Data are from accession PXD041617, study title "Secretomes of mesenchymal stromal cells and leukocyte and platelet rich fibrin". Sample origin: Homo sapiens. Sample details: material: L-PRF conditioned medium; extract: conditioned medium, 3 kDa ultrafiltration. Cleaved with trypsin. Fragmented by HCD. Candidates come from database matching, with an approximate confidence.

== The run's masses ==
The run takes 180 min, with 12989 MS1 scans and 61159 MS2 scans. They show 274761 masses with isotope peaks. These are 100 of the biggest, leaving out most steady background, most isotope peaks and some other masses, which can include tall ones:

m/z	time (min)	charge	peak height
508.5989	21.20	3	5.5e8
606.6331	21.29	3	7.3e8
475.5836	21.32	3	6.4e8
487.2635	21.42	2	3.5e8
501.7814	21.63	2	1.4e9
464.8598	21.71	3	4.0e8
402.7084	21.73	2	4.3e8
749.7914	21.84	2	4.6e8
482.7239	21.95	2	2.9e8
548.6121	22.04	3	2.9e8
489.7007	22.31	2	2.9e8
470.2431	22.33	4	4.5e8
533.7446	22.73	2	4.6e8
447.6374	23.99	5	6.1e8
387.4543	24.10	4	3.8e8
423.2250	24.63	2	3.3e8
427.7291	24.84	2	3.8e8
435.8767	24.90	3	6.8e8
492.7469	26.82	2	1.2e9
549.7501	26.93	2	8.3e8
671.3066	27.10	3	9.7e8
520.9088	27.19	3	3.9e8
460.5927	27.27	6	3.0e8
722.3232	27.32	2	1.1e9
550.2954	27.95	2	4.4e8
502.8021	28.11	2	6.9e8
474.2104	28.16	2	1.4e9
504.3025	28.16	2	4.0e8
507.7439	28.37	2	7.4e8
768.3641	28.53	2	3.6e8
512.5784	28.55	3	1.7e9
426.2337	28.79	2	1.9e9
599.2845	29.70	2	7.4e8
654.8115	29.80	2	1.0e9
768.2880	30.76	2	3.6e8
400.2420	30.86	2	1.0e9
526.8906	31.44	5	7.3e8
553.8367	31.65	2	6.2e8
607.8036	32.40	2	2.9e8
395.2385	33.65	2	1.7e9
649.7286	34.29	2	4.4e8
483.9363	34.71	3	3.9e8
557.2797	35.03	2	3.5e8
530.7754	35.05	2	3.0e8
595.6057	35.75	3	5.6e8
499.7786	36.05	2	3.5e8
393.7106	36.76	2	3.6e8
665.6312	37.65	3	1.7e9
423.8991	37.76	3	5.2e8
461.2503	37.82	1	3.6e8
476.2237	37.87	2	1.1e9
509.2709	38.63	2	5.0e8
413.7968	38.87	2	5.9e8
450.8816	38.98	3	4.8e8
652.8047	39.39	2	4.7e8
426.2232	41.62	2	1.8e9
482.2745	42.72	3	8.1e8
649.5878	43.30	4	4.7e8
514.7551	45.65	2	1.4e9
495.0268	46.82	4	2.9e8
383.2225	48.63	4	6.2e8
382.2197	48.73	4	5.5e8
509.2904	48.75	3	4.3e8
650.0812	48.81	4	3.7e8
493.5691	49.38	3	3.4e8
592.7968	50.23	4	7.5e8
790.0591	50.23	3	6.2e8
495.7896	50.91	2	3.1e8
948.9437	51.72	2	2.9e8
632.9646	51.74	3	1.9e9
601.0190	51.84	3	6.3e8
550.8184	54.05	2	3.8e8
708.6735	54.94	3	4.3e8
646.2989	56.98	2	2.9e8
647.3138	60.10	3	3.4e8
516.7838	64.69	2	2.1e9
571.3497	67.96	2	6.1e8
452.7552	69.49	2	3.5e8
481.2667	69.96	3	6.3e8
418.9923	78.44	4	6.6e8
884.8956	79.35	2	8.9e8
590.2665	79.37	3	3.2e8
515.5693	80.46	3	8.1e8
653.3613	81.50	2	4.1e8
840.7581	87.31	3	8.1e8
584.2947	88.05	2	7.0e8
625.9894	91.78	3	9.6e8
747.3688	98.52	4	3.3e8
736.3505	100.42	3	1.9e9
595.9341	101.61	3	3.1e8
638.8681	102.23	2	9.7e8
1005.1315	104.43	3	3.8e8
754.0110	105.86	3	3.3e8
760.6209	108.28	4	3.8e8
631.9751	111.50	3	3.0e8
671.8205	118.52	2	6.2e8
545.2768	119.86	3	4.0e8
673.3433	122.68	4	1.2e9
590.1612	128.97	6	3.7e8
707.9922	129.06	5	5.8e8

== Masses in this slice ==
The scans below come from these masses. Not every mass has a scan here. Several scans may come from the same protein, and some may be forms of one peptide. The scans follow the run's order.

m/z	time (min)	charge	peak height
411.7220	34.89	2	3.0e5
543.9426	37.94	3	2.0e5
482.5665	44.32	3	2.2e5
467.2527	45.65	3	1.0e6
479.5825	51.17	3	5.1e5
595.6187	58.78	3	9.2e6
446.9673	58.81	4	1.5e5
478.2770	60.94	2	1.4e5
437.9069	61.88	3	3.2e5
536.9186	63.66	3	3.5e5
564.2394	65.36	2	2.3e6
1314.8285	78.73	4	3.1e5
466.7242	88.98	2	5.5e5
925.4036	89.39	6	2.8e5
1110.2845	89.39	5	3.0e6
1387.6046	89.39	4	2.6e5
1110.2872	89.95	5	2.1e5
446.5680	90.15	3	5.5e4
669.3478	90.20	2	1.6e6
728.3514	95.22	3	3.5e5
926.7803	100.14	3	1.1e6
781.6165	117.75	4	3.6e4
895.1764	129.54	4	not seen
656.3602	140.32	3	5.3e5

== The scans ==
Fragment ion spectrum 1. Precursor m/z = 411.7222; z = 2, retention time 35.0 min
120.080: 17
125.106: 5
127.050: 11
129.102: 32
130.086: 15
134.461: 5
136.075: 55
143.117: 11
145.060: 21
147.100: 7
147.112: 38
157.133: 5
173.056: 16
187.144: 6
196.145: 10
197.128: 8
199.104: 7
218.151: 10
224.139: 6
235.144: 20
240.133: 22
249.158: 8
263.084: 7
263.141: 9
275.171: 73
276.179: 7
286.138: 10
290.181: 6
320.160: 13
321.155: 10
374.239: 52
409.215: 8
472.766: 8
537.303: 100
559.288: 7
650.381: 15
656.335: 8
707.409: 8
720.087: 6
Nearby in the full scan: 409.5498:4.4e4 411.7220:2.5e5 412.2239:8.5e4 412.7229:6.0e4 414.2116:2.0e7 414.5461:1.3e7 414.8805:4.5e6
Fragment ions: 147.112 -> y1, 218.151 -> y2, 275.171 -> y3, 374.239 -> y4, 537.303 -> y5, 650.381 -> y6, 707.409 -> y7, 173.056 -> b2, 286.138 -> b3, 129.102 -> y1-H2O, 130.086 -> y1-NH3, 145.060 -> a2, 235.144 -> int YV-CO, 263.141 -> int YV, 320.160 -> int YVG, 136.075 -> imm. Y
Interpretation: DGLYVGAK [almost certain, 99%]
Protein: Phospholipase B-like 1 (PLBD1, Q6P4A8)

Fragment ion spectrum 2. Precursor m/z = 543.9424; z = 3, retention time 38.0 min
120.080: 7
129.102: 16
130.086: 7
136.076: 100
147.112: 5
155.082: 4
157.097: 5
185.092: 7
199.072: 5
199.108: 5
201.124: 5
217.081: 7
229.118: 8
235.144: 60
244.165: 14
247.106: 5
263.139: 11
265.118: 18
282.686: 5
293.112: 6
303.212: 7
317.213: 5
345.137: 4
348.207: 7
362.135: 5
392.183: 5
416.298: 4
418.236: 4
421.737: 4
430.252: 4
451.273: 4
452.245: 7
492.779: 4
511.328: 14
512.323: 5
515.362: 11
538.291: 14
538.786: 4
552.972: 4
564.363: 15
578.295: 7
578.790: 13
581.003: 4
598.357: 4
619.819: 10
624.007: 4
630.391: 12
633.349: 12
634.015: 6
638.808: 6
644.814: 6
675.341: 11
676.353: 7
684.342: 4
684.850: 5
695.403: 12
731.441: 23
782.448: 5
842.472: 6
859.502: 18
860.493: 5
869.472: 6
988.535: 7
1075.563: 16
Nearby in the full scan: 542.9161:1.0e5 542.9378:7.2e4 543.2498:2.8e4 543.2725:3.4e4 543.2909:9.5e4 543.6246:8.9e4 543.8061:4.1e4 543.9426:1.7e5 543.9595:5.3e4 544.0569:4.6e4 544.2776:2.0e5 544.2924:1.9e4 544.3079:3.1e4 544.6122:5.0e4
Fragment ions: 147.112 -> y1, 303.212 -> y2, 416.298 -> y3, 515.362 -> y4, 630.391 -> y5, 731.441 -> y6, 859.502 -> y7, 430.252 -> y7++, 988.535 -> y8, 1075.563 -> y9, 538.291 -> y9++, 619.819 -> y10++, 684.342 -> y11++, 263.139 -> b2, 392.183 -> b3, 129.102 -> y1-H2O, 130.086 -> y1-NH3, 842.472 -> y7-NH3, 421.737 -> y7-NH3++, 675.341 -> y11-H2O++, 235.144 -> a2, 199.072 -> int SE-H2O, 201.124 -> int VE-CO, 217.081 -> int SE, 229.118 -> int VE, 265.118 -> int EY-CO, 293.112 -> int EY, 345.137 -> int SEQ, 136.076 -> imm. Y, 684.850 -> y11++ 13C
Interpretation: YVEYSEQTDVLRK [almost certain, 99%]
Protein: Phospholipase B-like 1 (PLBD1, Q6P4A8)

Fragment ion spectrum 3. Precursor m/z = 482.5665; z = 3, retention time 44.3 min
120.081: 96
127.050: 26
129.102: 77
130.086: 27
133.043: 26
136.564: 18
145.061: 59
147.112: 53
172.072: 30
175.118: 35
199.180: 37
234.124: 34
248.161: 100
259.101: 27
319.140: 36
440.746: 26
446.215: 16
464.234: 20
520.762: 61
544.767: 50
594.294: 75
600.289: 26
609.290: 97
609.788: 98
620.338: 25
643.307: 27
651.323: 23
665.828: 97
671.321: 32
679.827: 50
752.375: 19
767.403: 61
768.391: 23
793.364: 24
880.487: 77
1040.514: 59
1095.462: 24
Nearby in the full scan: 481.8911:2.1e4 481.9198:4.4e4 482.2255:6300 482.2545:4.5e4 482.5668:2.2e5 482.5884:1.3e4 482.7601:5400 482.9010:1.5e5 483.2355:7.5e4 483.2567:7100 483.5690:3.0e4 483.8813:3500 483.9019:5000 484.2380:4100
Fragment ions: 147.112 -> y1, 248.161 -> y2, 464.234 -> y4, 620.338 -> y5, 767.403 -> y6, 880.487 -> y7, 440.746 -> y7++, 1040.514 -> y8, 520.762 -> y8++, 594.294 -> y9++, 651.323 -> y10++, 679.827 -> y11++, 145.061 -> b2, 259.101 -> b3, 129.102 -> y1-H2O, 130.086 -> y1-NH3, 671.321 -> y11-NH3++, 127.050 -> b2-H2O, 172.072 -> int GN, 319.140 -> int GNF, 120.081 -> imm. F, 133.043 -> imm. C(cam)
Interpretation: SGNFC[Carbamidomethyl]LFRSETK [almost certain, 99%]
Protein: Serotransferrin (TF, P02787)

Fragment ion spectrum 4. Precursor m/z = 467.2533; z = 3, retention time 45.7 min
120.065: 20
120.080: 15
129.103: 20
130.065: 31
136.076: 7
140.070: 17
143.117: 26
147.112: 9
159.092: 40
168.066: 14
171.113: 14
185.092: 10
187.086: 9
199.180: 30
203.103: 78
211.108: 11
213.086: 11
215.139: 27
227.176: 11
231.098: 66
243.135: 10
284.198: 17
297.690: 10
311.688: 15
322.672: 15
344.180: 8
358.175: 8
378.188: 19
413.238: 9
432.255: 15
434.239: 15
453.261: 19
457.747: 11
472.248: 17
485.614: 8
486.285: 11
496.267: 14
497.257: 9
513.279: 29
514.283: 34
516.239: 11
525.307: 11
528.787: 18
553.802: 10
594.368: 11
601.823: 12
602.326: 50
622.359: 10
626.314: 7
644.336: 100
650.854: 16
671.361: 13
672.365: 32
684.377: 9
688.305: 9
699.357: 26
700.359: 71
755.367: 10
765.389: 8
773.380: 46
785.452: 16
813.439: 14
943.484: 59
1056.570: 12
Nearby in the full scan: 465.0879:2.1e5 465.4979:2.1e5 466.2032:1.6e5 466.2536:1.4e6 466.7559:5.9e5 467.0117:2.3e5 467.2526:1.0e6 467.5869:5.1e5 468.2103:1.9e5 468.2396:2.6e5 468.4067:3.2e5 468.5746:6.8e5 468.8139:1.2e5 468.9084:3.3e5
Fragment ions: 147.112 -> y1, 432.255 -> y3, 644.336 -> y5, 322.672 -> y5++, 773.380 -> y6, 943.484 -> y8, 472.248 -> y8++, 1056.570 -> y9, 528.787 -> y9++, 231.098 -> b2, 344.180 -> b3, 514.283 -> b5, 129.103 -> y1-H2O, 755.367 -> y6-H2O, 378.188 -> y6-H2O++, 213.086 -> b2-H2O, 553.802 -> b10-H2O++, 203.103 -> a2, 143.117 -> int LG-CO, 171.113 -> int LG, 199.180 -> int IL-CO, 215.139 -> int EI-CO, 227.176 -> int IL, 243.135 -> int EI, 284.198 -> int ILG, 413.238 -> int EILG
Interpretation: TEILGIEPDREK [almost certain, 99%]
Protein: Translin (TSN, Q15631)

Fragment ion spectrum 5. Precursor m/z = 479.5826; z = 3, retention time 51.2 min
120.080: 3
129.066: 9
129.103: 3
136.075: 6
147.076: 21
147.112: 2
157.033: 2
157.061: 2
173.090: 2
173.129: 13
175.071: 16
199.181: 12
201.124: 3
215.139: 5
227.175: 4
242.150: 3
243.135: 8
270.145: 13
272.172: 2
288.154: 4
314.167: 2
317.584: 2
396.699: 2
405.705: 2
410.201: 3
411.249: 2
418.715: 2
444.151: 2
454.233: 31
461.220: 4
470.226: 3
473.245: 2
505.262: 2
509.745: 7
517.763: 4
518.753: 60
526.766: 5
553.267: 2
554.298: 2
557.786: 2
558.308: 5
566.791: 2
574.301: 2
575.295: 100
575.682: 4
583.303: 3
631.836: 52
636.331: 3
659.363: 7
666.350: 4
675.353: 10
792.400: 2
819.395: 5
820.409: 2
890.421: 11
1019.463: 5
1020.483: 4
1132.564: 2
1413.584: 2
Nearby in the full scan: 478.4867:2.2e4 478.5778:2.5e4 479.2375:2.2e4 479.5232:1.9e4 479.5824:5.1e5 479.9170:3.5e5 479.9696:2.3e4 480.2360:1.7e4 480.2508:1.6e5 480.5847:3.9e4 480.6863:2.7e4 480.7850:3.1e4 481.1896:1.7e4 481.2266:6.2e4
Fragment ions: 272.172 -> y2, 418.715 -> y6++, 454.233 -> y7++, 518.753 -> y8++, 575.295 -> y9++, 631.836 -> y10++, 675.353 -> y11++, 175.071 -> b2, 288.154 -> b3, 411.249 -> y3-NH3, 659.363 -> y5-NH3, 819.395 -> y6-NH3, 410.201 -> y6-NH3++, 1019.463 -> y8-NH3, 509.745 -> y8-H2O++, 1132.564 -> y9-NH3, 666.350 -> y11-H2O++, 157.061 -> b2-H2O, 270.145 -> b3-H2O, 583.303 -> b6-H2O, 147.076 -> a2, 173.129 -> int SL-CO, 199.181 -> int LL-CO, 201.124 -> int SL, 215.139 -> int LE-CO, 227.175 -> int LL, 243.135 -> int LE, 120.080 -> imm. F
Interpretation: SSLLEAC[Carbamidomethyl]TFRRP [almost certain, 99%]
Protein: Serotransferrin (TF, P02787)

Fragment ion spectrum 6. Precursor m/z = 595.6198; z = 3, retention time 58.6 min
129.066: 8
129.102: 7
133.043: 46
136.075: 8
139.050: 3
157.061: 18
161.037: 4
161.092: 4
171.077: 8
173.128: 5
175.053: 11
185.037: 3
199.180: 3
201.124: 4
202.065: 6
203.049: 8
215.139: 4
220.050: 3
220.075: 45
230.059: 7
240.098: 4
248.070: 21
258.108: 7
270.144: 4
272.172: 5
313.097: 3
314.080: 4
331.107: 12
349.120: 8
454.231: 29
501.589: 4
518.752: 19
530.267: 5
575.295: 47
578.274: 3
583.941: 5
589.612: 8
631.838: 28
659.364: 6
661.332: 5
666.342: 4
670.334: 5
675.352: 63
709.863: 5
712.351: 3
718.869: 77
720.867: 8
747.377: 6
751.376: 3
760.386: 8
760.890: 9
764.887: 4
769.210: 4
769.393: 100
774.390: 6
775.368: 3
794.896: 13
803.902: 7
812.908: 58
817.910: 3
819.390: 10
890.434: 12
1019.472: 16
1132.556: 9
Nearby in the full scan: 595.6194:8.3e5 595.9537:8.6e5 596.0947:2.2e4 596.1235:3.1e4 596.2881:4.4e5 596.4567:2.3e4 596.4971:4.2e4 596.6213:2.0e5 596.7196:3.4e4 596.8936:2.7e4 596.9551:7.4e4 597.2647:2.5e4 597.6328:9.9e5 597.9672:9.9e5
Relative to scan 5, this peptide measures about 348.11 Da heavier. Recurring here: scan 5's y2, y7++, y8++, y9++, y10++ and y11++.
Fragment ions: 272.172 -> y2, 454.231 -> y7++, 518.752 -> y8++, 575.295 -> y9++, 631.838 -> y10++, 675.352 -> y11++, 718.869 -> y12++, 769.393 -> y13++, 812.908 -> y14++, 248.070 -> b2, 349.120 -> b3, 659.364 -> y5-NH3, 819.390 -> y6-NH3, 890.434 -> y7-NH3, 1019.472 -> y8-NH3, 1132.556 -> y9-NH3, 666.342 -> y11-H2O++, 709.863 -> y12-H2O++, 760.386 -> y13-H2O++, 803.902 -> y14-H2O++, 230.059 -> b2-H2O, 331.107 -> b3-H2O, 133.043 -> a1, 220.075 -> a2, 589.612 -> prec-H2O+++, 173.128 -> int SL-CO, 201.124 -> int SL, 760.890 -> y13-H2O++ 13C
Interpretation: C[Carbamidomethyl]STSSLLEAC[Carbamidomethyl]TFRRP [almost certain, 99%]
Protein: Serotransferrin (TF, P02787)

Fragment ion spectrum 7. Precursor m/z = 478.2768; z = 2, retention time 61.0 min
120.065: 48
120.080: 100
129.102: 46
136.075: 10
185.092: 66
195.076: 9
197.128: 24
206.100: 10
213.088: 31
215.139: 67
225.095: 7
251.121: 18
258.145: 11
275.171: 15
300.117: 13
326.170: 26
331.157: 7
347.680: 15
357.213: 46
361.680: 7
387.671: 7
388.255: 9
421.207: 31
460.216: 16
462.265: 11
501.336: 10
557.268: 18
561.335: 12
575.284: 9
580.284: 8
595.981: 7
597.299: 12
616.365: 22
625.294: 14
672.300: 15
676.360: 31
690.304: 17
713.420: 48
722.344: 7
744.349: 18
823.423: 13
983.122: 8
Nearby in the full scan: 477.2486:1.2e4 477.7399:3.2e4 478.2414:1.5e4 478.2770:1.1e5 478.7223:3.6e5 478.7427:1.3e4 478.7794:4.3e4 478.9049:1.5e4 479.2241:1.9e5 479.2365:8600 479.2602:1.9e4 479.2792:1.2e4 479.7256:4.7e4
Fragment ions: 275.171 -> y2, 388.255 -> y3, 501.336 -> y4, 616.365 -> y5, 713.420 -> y6, 357.213 -> y6++, 129.102 -> y1-H2O, 258.145 -> y2-NH3, 215.139 -> a2, 326.170 -> int IPD
Interpretation: EIPDLIQK [almost certain, 99%]
Protein: Ubiquitin-fold modifier-conjugating enzyme 1 (UFC1, Q9Y3C8)

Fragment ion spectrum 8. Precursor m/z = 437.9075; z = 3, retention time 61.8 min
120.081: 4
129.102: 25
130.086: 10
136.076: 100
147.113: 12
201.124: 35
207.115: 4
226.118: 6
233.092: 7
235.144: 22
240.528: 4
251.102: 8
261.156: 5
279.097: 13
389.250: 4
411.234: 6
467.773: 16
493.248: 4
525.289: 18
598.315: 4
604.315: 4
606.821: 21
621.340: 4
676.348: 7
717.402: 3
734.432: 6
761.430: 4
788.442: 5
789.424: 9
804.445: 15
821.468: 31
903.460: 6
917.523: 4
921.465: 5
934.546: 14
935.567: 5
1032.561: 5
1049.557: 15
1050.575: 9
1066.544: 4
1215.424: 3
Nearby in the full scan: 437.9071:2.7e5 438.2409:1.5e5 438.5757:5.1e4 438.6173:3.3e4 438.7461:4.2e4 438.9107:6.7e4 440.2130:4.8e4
Fragment ions: 147.113 -> y1, 261.156 -> y2, 621.340 -> y5, 734.432 -> y6, 821.468 -> y7, 411.234 -> y7++, 934.546 -> y8, 467.773 -> y8++, 1049.557 -> y9, 525.289 -> y9++, 606.821 -> y10++, 129.102 -> y1-H2O, 130.086 -> y1-NH3, 604.315 -> y5-NH3, 717.402 -> y6-NH3, 804.445 -> y7-NH3, 917.523 -> y8-NH3, 598.315 -> y10-NH3++, 235.144 -> a2, 201.124 -> int LS, 251.102 -> int YD-CO, 279.097 -> int YD, 120.081 -> imm. F, 136.076 -> imm. Y
Interpretation: VYDLSIRGFNK [almost certain, 99%]
Protein: Translin (TSN, Q15631)

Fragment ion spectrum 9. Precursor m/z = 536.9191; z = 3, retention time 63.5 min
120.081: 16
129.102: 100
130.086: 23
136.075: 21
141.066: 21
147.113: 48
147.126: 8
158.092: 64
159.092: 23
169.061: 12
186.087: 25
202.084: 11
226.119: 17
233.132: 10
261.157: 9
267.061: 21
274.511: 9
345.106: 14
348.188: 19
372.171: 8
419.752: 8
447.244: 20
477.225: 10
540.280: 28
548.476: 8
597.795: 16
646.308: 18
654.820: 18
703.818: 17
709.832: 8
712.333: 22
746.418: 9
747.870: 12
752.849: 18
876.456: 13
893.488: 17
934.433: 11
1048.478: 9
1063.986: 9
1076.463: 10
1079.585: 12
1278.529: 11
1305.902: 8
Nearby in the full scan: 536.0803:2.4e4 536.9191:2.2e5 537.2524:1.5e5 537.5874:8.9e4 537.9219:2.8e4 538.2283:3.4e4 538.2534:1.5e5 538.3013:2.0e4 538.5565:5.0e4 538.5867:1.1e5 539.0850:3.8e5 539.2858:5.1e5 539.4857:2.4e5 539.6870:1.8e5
Fragment ions: 147.113 -> y1, 261.157 -> y2, 348.188 -> y3, 477.225 -> y4, 746.418 -> y6, 893.488 -> y7, 447.244 -> y7++, 540.280 -> y8++, 597.795 -> y9++, 654.820 -> y10++, 712.333 -> y11++, 186.087 -> b2, 129.102 -> y1-H2O, 130.086 -> y1-NH3, 876.456 -> y7-NH3, 646.308 -> y10-NH3++, 703.818 -> y11-NH3++, 169.061 -> b2-NH3, 158.092 -> a2, 202.084 -> int SN, 345.106 -> int DND, 120.081 -> imm. F, 159.092 -> imm. W
Interpretation: NADNDWFRLESNK [almost certain, 99%]
Protein: Ubiquitin-fold modifier-conjugating enzyme 1 (UFC1, Q9Y3C8)

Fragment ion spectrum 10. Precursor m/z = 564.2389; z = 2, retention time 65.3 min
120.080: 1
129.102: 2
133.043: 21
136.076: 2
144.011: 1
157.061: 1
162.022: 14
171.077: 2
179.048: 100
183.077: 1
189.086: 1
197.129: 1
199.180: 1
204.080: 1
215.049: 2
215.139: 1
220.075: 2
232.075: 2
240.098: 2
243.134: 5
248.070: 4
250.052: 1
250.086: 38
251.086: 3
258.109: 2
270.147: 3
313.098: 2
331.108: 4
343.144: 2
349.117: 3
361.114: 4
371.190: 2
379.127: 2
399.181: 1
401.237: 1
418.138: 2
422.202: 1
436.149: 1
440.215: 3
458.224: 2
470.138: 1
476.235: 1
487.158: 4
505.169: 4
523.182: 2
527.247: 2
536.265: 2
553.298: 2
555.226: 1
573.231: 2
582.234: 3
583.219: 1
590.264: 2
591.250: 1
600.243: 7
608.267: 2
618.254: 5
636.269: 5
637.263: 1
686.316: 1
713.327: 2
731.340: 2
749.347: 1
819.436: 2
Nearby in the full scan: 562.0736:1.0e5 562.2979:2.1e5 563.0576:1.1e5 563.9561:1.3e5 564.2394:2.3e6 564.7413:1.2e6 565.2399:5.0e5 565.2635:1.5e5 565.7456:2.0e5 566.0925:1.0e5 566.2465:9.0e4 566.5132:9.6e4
Fragment ions: 179.048 -> y1, 250.086 -> y2, 379.127 -> y3, 248.070 -> b2, 349.117 -> b3, 436.149 -> b4, 523.182 -> b5, 636.269 -> b6, 749.347 -> b7, 232.075 -> y2-H2O, 361.114 -> y3-H2O, 331.108 -> b3-H2O, 418.138 -> b4-H2O, 505.169 -> b5-H2O, 618.254 -> b6-H2O, 731.340 -> b7-H2O, 133.043 -> a1, 220.075 -> a2, 608.267 -> a6, 171.077 -> int ST-H2O, 189.086 -> int ST, 215.139 -> int LE-CO, 243.134 -> int LE, 401.237 -> int SSLL
Interpretation: C[Carbamidomethyl]STSSLLEAC[Carbamidomethyl] [almost certain, 99%]
Protein: Serotransferrin (TF, P02787)

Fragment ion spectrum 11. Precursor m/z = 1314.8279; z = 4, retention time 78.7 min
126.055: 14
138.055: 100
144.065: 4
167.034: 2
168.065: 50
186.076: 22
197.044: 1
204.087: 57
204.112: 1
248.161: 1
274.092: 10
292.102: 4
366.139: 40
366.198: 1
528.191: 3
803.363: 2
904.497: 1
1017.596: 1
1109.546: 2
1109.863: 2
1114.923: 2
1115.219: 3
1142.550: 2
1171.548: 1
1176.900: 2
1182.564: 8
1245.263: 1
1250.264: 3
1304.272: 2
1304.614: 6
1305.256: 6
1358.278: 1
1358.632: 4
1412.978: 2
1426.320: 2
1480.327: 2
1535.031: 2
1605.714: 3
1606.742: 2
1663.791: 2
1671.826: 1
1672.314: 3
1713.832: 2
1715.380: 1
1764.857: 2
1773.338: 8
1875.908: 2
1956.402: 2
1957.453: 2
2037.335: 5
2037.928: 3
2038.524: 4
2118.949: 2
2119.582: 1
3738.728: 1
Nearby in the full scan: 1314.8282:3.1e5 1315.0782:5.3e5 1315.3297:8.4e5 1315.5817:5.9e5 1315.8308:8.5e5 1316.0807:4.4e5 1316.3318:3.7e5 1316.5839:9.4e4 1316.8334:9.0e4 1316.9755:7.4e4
Fragment ions: -
Interpretation: no reliable match

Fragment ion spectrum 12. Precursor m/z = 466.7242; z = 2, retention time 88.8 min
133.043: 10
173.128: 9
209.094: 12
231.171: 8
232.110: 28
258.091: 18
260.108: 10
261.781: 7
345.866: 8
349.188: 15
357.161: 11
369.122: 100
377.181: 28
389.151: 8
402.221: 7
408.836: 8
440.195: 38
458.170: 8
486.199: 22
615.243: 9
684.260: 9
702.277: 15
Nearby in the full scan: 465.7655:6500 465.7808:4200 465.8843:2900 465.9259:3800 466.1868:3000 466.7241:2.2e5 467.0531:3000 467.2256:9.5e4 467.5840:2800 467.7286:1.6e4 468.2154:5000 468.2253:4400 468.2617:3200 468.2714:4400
Fragment ions: 231.171 -> y2, 486.199 -> b4, 615.243 -> b5, 702.277 -> b6, 209.094 -> b2-H2O, 369.122 -> b3-H2O, 684.260 -> b6-H2O, 232.110 -> int C[Carbamidomethyl]V-CO, 258.091 -> int PC[Carbamidomethyl], 260.108 -> int C[Carbamidomethyl]V, 357.161 -> int PC[Carbamidomethyl]V, 389.151 -> int C[Carbamidomethyl]VE, 133.043 -> imm. C(cam)
Interpretation: EPC[Carbamidomethyl]VESLV [more likely than not, 70%]
Protein: Apolipoprotein A-II (APOA2, P02652), if the peptide is right

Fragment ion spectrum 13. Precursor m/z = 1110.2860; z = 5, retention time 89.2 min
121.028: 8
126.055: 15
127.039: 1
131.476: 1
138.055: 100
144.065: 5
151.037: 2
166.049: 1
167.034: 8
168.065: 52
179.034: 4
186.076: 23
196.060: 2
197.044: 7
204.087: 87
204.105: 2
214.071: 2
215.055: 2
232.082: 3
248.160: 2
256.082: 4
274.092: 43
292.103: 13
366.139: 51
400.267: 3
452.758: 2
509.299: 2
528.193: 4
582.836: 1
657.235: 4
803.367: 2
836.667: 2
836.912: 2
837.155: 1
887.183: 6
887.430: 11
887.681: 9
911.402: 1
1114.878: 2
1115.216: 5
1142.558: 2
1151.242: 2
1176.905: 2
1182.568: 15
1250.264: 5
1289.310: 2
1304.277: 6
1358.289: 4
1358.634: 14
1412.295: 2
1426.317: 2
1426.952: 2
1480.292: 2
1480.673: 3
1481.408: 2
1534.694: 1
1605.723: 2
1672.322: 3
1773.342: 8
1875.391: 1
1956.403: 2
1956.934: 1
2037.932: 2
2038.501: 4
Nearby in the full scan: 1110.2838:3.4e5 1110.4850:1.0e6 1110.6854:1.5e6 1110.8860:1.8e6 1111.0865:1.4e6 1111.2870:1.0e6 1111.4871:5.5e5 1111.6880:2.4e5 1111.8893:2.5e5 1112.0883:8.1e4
Fragment ions: 248.160 -> y2, 1358.634 -> y11, 1605.723 -> y13, 803.367 -> y13++, 911.402 -> y15++, 1480.673 -> y25++, 452.758 -> b7++, 509.299 -> b8++, 582.836 -> b9++, 138.055 -> HexNAc fragment oxonium, 144.065 -> HexNAc fragment oxonium, 168.065 -> HexNAc-2H2O oxonium, 186.076 -> HexNAc-H2O oxonium, 204.087 -> HexNAc oxonium, 274.092 -> NeuAc-H2O oxonium, 292.103 -> NeuAc oxonium, 366.139 -> HexHexNAc oxonium, 528.193 -> Hex2HexNAc oxonium, 657.235 -> HexHexNAcNeuAc oxonium, 887.183 -> Y1++++, 1114.878 -> Y0+++, 1182.568 -> Y1+++, 1250.264 -> Y2+++, 1304.277 -> Y3+++, 1358.289 -> Y4+++, 1412.295 -> Y5+++, 1773.342 -> Y1++, 887.430 -> Y1++++ 13C, 887.681 -> Y1++++ 13C2, 1115.216 -> Y0+++ 13C
Interpretation: ILRQQQHLFGSNVTDC[Carbamidomethyl]SGNFC[Carbamidomethyl]LFRSETK and an N-glycan of composition HexNAc4Hex5NeuAc2 (+2204.772 Da), position not fixed by the fragments [highly likely, 90%]
Protein: Serotransferrin (TF, P02787)

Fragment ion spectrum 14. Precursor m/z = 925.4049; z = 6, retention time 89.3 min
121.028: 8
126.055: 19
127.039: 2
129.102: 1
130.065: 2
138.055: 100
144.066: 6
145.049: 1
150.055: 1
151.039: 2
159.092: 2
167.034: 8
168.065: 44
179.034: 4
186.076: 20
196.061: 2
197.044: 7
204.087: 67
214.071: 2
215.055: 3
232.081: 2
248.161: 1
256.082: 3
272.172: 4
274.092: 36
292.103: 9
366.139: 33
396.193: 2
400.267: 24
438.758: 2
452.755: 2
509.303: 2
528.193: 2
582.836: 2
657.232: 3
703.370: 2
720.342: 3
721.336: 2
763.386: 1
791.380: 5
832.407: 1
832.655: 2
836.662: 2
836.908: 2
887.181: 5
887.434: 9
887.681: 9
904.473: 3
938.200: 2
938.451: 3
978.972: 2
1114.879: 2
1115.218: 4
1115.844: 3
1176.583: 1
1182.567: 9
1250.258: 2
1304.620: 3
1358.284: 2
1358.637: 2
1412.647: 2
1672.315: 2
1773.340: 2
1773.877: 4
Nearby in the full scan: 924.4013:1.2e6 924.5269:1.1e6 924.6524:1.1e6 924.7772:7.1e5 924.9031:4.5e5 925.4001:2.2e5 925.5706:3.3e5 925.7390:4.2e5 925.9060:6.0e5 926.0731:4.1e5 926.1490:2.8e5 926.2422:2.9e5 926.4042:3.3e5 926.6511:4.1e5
Fragment ions: -
Interpretation: not identified

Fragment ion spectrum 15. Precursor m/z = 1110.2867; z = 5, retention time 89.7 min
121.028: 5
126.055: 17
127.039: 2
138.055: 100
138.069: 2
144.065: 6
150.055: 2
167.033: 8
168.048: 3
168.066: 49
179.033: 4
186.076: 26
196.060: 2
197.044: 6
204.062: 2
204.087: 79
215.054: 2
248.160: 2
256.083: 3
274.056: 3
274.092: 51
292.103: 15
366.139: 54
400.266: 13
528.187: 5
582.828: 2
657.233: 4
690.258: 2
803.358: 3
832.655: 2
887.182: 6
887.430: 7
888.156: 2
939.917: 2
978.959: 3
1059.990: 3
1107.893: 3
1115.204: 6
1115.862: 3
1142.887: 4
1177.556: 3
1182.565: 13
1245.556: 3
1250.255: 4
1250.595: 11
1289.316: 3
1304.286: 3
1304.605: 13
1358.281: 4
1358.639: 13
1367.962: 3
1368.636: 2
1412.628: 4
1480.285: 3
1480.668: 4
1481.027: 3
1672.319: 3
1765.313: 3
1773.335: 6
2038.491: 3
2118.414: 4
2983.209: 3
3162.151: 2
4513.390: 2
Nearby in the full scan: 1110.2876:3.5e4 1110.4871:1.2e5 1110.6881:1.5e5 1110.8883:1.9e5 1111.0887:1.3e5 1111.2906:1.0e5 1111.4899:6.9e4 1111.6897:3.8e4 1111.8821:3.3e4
Fragment ions: -
Interpretation: unassigned

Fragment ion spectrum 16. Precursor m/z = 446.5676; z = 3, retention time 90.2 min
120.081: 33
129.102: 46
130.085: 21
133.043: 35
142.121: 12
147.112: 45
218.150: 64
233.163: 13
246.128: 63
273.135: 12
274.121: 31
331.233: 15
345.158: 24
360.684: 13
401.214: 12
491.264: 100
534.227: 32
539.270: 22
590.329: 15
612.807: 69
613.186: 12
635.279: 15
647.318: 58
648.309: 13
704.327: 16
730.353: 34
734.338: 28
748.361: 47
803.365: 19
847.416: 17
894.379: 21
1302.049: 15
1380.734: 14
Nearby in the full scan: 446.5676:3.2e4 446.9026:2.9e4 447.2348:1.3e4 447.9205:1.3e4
Fragment ions: 147.112 -> y1, 218.150 -> y2, 331.233 -> y3, 491.264 -> y4, 590.329 -> y5, 539.270 -> y9++, 612.807 -> y10++, 647.318 -> b5, 748.361 -> b6, 129.102 -> y1-H2O, 130.085 -> y1-NH3, 730.353 -> b6-H2O, 233.163 -> a2, 246.128 -> int C[Carbamidomethyl]L-CO, 274.121 -> int C[Carbamidomethyl]L, 345.158 -> int C[Carbamidomethyl]LA, 534.227 -> int FRDD, 120.081 -> imm. F, 133.043 -> imm. C(cam)
Interpretation: LFRDDTVC[Carbamidomethyl]LAK [almost certain, 99%]
Protein: Serotransferrin (TF, P02787)

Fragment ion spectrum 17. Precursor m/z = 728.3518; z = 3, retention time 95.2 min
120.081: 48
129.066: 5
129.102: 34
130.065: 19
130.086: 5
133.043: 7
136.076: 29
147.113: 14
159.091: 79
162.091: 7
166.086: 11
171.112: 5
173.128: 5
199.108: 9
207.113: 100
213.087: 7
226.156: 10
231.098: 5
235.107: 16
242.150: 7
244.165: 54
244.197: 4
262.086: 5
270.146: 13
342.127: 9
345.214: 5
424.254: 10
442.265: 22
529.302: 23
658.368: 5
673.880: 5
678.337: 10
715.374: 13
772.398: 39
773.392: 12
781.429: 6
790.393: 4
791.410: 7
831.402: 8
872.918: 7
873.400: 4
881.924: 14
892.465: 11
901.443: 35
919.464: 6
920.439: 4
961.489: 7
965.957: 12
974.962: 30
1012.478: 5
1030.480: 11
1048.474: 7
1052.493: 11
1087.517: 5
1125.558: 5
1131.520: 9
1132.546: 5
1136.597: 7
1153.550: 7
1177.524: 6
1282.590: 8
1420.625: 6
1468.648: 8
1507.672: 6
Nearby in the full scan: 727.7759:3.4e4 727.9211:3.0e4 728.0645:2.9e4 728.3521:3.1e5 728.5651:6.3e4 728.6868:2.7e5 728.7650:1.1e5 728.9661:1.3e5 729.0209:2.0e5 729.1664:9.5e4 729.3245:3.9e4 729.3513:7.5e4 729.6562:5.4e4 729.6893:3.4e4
Fragment ions: 147.113 -> y1, 244.165 -> y2, 345.214 -> y3, 442.265 -> y4, 529.302 -> y5, 715.374 -> y6, 772.398 -> y7, 901.443 -> y8, 1030.480 -> y9, 1131.520 -> y10, 831.402 -> y14++, 881.924 -> y15++, 974.962 -> y16++, 235.107 -> b2, 678.337 -> b5, 791.410 -> b6, 892.465 -> b7, 1052.493 -> b8, 1153.550 -> b9, 1282.590 -> b10, 1468.648 -> b12, 129.102 -> y1-H2O, 130.086 -> y1-NH3, 226.156 -> y2-H2O, 424.254 -> y4-H2O, 1012.478 -> y9-H2O, 872.918 -> y15-H2O++, 873.400 -> y15-NH3++, 965.957 -> y16-H2O++, 207.113 -> a2, 171.112 -> int PT-CO, 199.108 -> int PT, 213.087 -> int TE-H2O, 231.098 -> int TE, 262.086 -> int TC[Carbamidomethyl], 120.081 -> imm. F, 133.043 -> imm. C(cam), 159.091 -> imm. W
Interpretation: SFWTRITC[Carbamidomethyl]TEEGWSPTPK [highly likely, 90%]
Protein: Complement factor H-related protein 1 (CFHR1, Q03591) (or a close relative)

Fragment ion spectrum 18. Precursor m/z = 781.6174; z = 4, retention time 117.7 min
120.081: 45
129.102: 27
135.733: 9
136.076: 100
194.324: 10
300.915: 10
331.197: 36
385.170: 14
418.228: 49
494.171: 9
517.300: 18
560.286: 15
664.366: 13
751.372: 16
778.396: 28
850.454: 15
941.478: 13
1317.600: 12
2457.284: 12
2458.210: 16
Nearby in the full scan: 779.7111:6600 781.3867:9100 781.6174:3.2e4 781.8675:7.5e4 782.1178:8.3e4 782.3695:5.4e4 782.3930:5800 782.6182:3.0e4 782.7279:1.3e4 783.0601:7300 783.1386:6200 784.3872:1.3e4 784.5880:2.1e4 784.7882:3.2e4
Fragment ions: 331.197 -> y3, 418.228 -> y4, 517.300 -> y5, 664.366 -> y6, 778.396 -> y7, 941.478 -> y8, 1317.600 -> y11, 751.372 -> b6, 850.454 -> b7, 129.102 -> y1-H2O, 385.170 -> int PTGE, 120.081 -> imm. F, 136.076 -> imm. Y
Interpretation: YKPFSQVPTGEVFYYSC[Carbamidomethyl]EYNFVSPSK [highly likely, 90%]
Protein: Complement factor H-related protein 1 (CFHR1, Q03591) (or a close relative)

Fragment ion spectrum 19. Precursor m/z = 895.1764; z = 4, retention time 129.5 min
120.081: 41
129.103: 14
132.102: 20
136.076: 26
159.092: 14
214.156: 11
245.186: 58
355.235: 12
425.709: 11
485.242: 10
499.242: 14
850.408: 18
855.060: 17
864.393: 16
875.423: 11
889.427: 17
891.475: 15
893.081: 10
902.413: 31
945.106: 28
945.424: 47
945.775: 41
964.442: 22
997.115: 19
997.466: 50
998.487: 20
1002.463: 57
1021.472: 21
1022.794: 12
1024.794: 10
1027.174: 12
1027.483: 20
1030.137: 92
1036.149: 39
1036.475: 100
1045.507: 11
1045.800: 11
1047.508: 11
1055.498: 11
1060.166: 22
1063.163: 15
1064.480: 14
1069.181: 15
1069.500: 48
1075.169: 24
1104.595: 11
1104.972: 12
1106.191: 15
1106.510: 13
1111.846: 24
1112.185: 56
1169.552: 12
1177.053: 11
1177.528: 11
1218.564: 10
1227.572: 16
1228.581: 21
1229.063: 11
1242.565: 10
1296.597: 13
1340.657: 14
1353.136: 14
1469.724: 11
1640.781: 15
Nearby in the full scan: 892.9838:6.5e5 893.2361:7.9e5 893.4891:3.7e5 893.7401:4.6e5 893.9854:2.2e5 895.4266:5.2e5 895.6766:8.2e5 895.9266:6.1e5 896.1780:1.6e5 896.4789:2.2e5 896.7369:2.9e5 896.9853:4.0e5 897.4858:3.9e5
Fragment ions: 132.102 -> y1, 245.186 -> y2, 1242.565 -> y23++, 850.408 -> b6, 425.709 -> b6++, 997.466 -> b7, 499.242 -> b7++, 1340.657 -> b10, 1469.724 -> b11, 1640.781 -> b13, 889.427 -> b14++, 1177.053 -> b20++, 1227.572 -> b21++, 864.393 -> b22+++, 945.106 -> b24+++, 1002.463 -> b26+++, 1036.149 -> b27+++, 1069.181 -> b28+++, 1111.846 -> b29+++, 355.235 -> y3-H2O, 1218.564 -> b21-H2O++, 120.081 -> imm. F, 1036.475 -> b27+++ 13C, 1112.185 -> b29+++ 13C
Interpretation: C[Carbamidomethyl]LRLC[Carbamidomethyl]FFPFVENGHSESSGQTHLEGDTVQII [highly likely, 90%]
Protein: Complement factor H-related protein 1 (CFHR1, Q03591) (or a close relative)

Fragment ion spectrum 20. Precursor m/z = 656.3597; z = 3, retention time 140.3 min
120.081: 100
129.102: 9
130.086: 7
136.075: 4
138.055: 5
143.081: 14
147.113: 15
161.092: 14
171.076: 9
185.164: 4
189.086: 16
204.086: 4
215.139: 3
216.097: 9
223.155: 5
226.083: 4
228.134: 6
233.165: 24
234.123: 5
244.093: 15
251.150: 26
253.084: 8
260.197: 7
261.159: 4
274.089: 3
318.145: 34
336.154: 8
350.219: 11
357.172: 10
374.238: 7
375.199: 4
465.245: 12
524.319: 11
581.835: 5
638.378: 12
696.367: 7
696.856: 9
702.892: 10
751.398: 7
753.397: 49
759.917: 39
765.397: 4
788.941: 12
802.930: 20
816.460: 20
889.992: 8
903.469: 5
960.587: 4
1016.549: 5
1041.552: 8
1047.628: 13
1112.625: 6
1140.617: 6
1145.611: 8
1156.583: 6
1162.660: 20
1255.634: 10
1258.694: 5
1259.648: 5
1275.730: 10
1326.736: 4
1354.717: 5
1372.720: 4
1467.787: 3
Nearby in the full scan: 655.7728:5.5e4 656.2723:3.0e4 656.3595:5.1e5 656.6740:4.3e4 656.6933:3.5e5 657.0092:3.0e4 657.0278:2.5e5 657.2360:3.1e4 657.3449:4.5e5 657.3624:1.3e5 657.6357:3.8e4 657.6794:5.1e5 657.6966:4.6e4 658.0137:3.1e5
Fragment ions: 147.113 -> y1, 260.197 -> y2, 374.238 -> y3, 960.587 -> y8, 1047.628 -> y9, 524.319 -> y9++, 1162.660 -> y10, 581.835 -> y10++, 1275.730 -> y11, 638.378 -> y11++, 702.892 -> y12++, 759.917 -> y13++, 816.460 -> y14++, 889.992 -> y15++, 189.086 -> b2, 336.154 -> b3, 129.102 -> y1-H2O, 130.086 -> y1-NH3, 1258.694 -> y11-NH3, 751.398 -> y13-NH3++, 171.076 -> b2-H2O, 318.145 -> b3-H2O, 161.092 -> a2, 216.097 -> int NE-CO, 226.083 -> int NE-H2O, 228.134 -> int IN, 233.165 -> int FI-CO, 244.093 -> int NE, 261.159 -> int FI, 375.199 -> int FIN, 120.081 -> imm. F
Interpretation: STFINELDSGFRLLNLK [almost certain, 99%]
Protein: Translin (TSN, Q15631)

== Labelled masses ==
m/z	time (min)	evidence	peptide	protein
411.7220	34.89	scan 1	DGLYVGAK	PLBD1
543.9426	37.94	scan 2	YVEYSEQTDVLRK	PLBD1
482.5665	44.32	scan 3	SGNFC[Carbamidomethyl]LFRSETK	TF
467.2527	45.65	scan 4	TEILGIEPDREK	TSN
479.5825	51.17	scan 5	SSLLEAC[Carbamidomethyl]TFRRP	TF
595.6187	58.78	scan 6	C[Carbamidomethyl]STSSLLEAC[Carbamidomethyl]TFRRP	TF
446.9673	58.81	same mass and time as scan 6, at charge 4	C[Carbamidomethyl]STSSLLEAC[Carbamidomethyl]TFRRP	TF
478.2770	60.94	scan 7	EIPDLIQK	UFC1
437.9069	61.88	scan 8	VYDLSIRGFNK	TSN
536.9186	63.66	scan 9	NADNDWFRLESNK	UFC1
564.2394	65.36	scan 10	C[Carbamidomethyl]STSSLLEAC[Carbamidomethyl]	TF
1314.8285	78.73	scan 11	unassigned	-
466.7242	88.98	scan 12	EPC[Carbamidomethyl]VESLV (uncertain)	APOA2, if the peptide is right
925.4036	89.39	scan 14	unassigned	-
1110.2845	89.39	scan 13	ILRQQQHLFGSNVTDC[Carbamidomethyl]SGNFC[Carbamidomethyl]LFRSETK with an N-glycan of composition HexNAc4Hex5NeuAc2 (+2204.772 Da); the site is not settled	TF
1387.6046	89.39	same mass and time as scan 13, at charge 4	ILRQQQHLFGSNVTDC[Carbamidomethyl]SGNFC[Carbamidomethyl]LFRSETK + an N-glycan of composition HexNAc4Hex5NeuAc2 (+2204.772 Da) (site open)	TF
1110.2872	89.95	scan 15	unassigned	-
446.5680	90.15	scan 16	LFRDDTVC[Carbamidomethyl]LAK	TF
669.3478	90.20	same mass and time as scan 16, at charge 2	LFRDDTVC[Carbamidomethyl]LAK	TF
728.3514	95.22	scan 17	SFWTRITC[Carbamidomethyl]TEEGWSPTPK	CFHR1 (or a close relative)
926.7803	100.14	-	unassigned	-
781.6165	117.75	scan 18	YKPFSQVPTGEVFYYSC[Carbamidomethyl]EYNFVSPSK	CFHR1 (or a close relative)
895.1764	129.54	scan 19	C[Carbamidomethyl]LRLC[Carbamidomethyl]FFPFVENGHSESSGQTHLEGDTVQII	CFHR1 (or a close relative)
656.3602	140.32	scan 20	STFINELDSGFRLLNLK	TSN

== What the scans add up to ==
- Scans 1 and 2: 2 peptides of Phospholipase B-like 1 (PLBD1, Q6P4A8). These scans cover residues 170-177 and 383-395 of its 553 residues.
- Scans 3, 5, 6, 10, 13 and 16: 6 peptides of Serotransferrin (TF, P02787). These scans cover residues 619-646, 649-659 and 684-698 of its 698 residues.
- Scans 4, 8 and 20: 3 peptides of Translin (TSN, Q15631). These scans cover residues 120-131, 171-187 and 209-219 of its 228 residues.
- Scans 7 and 9: 2 peptides of Ubiquitin-fold modifier-conjugating enzyme 1 (UFC1, Q9Y3C8). These scans cover residues 48-60 and 149-156 of its 167 residues.
- Scans 17, 18 and 19: 3 peptides of Complement factor H-related protein 1 (CFHR1, Q03591). These scans cover residues 39-113 of its 330 residues. Each could also come from a close relative.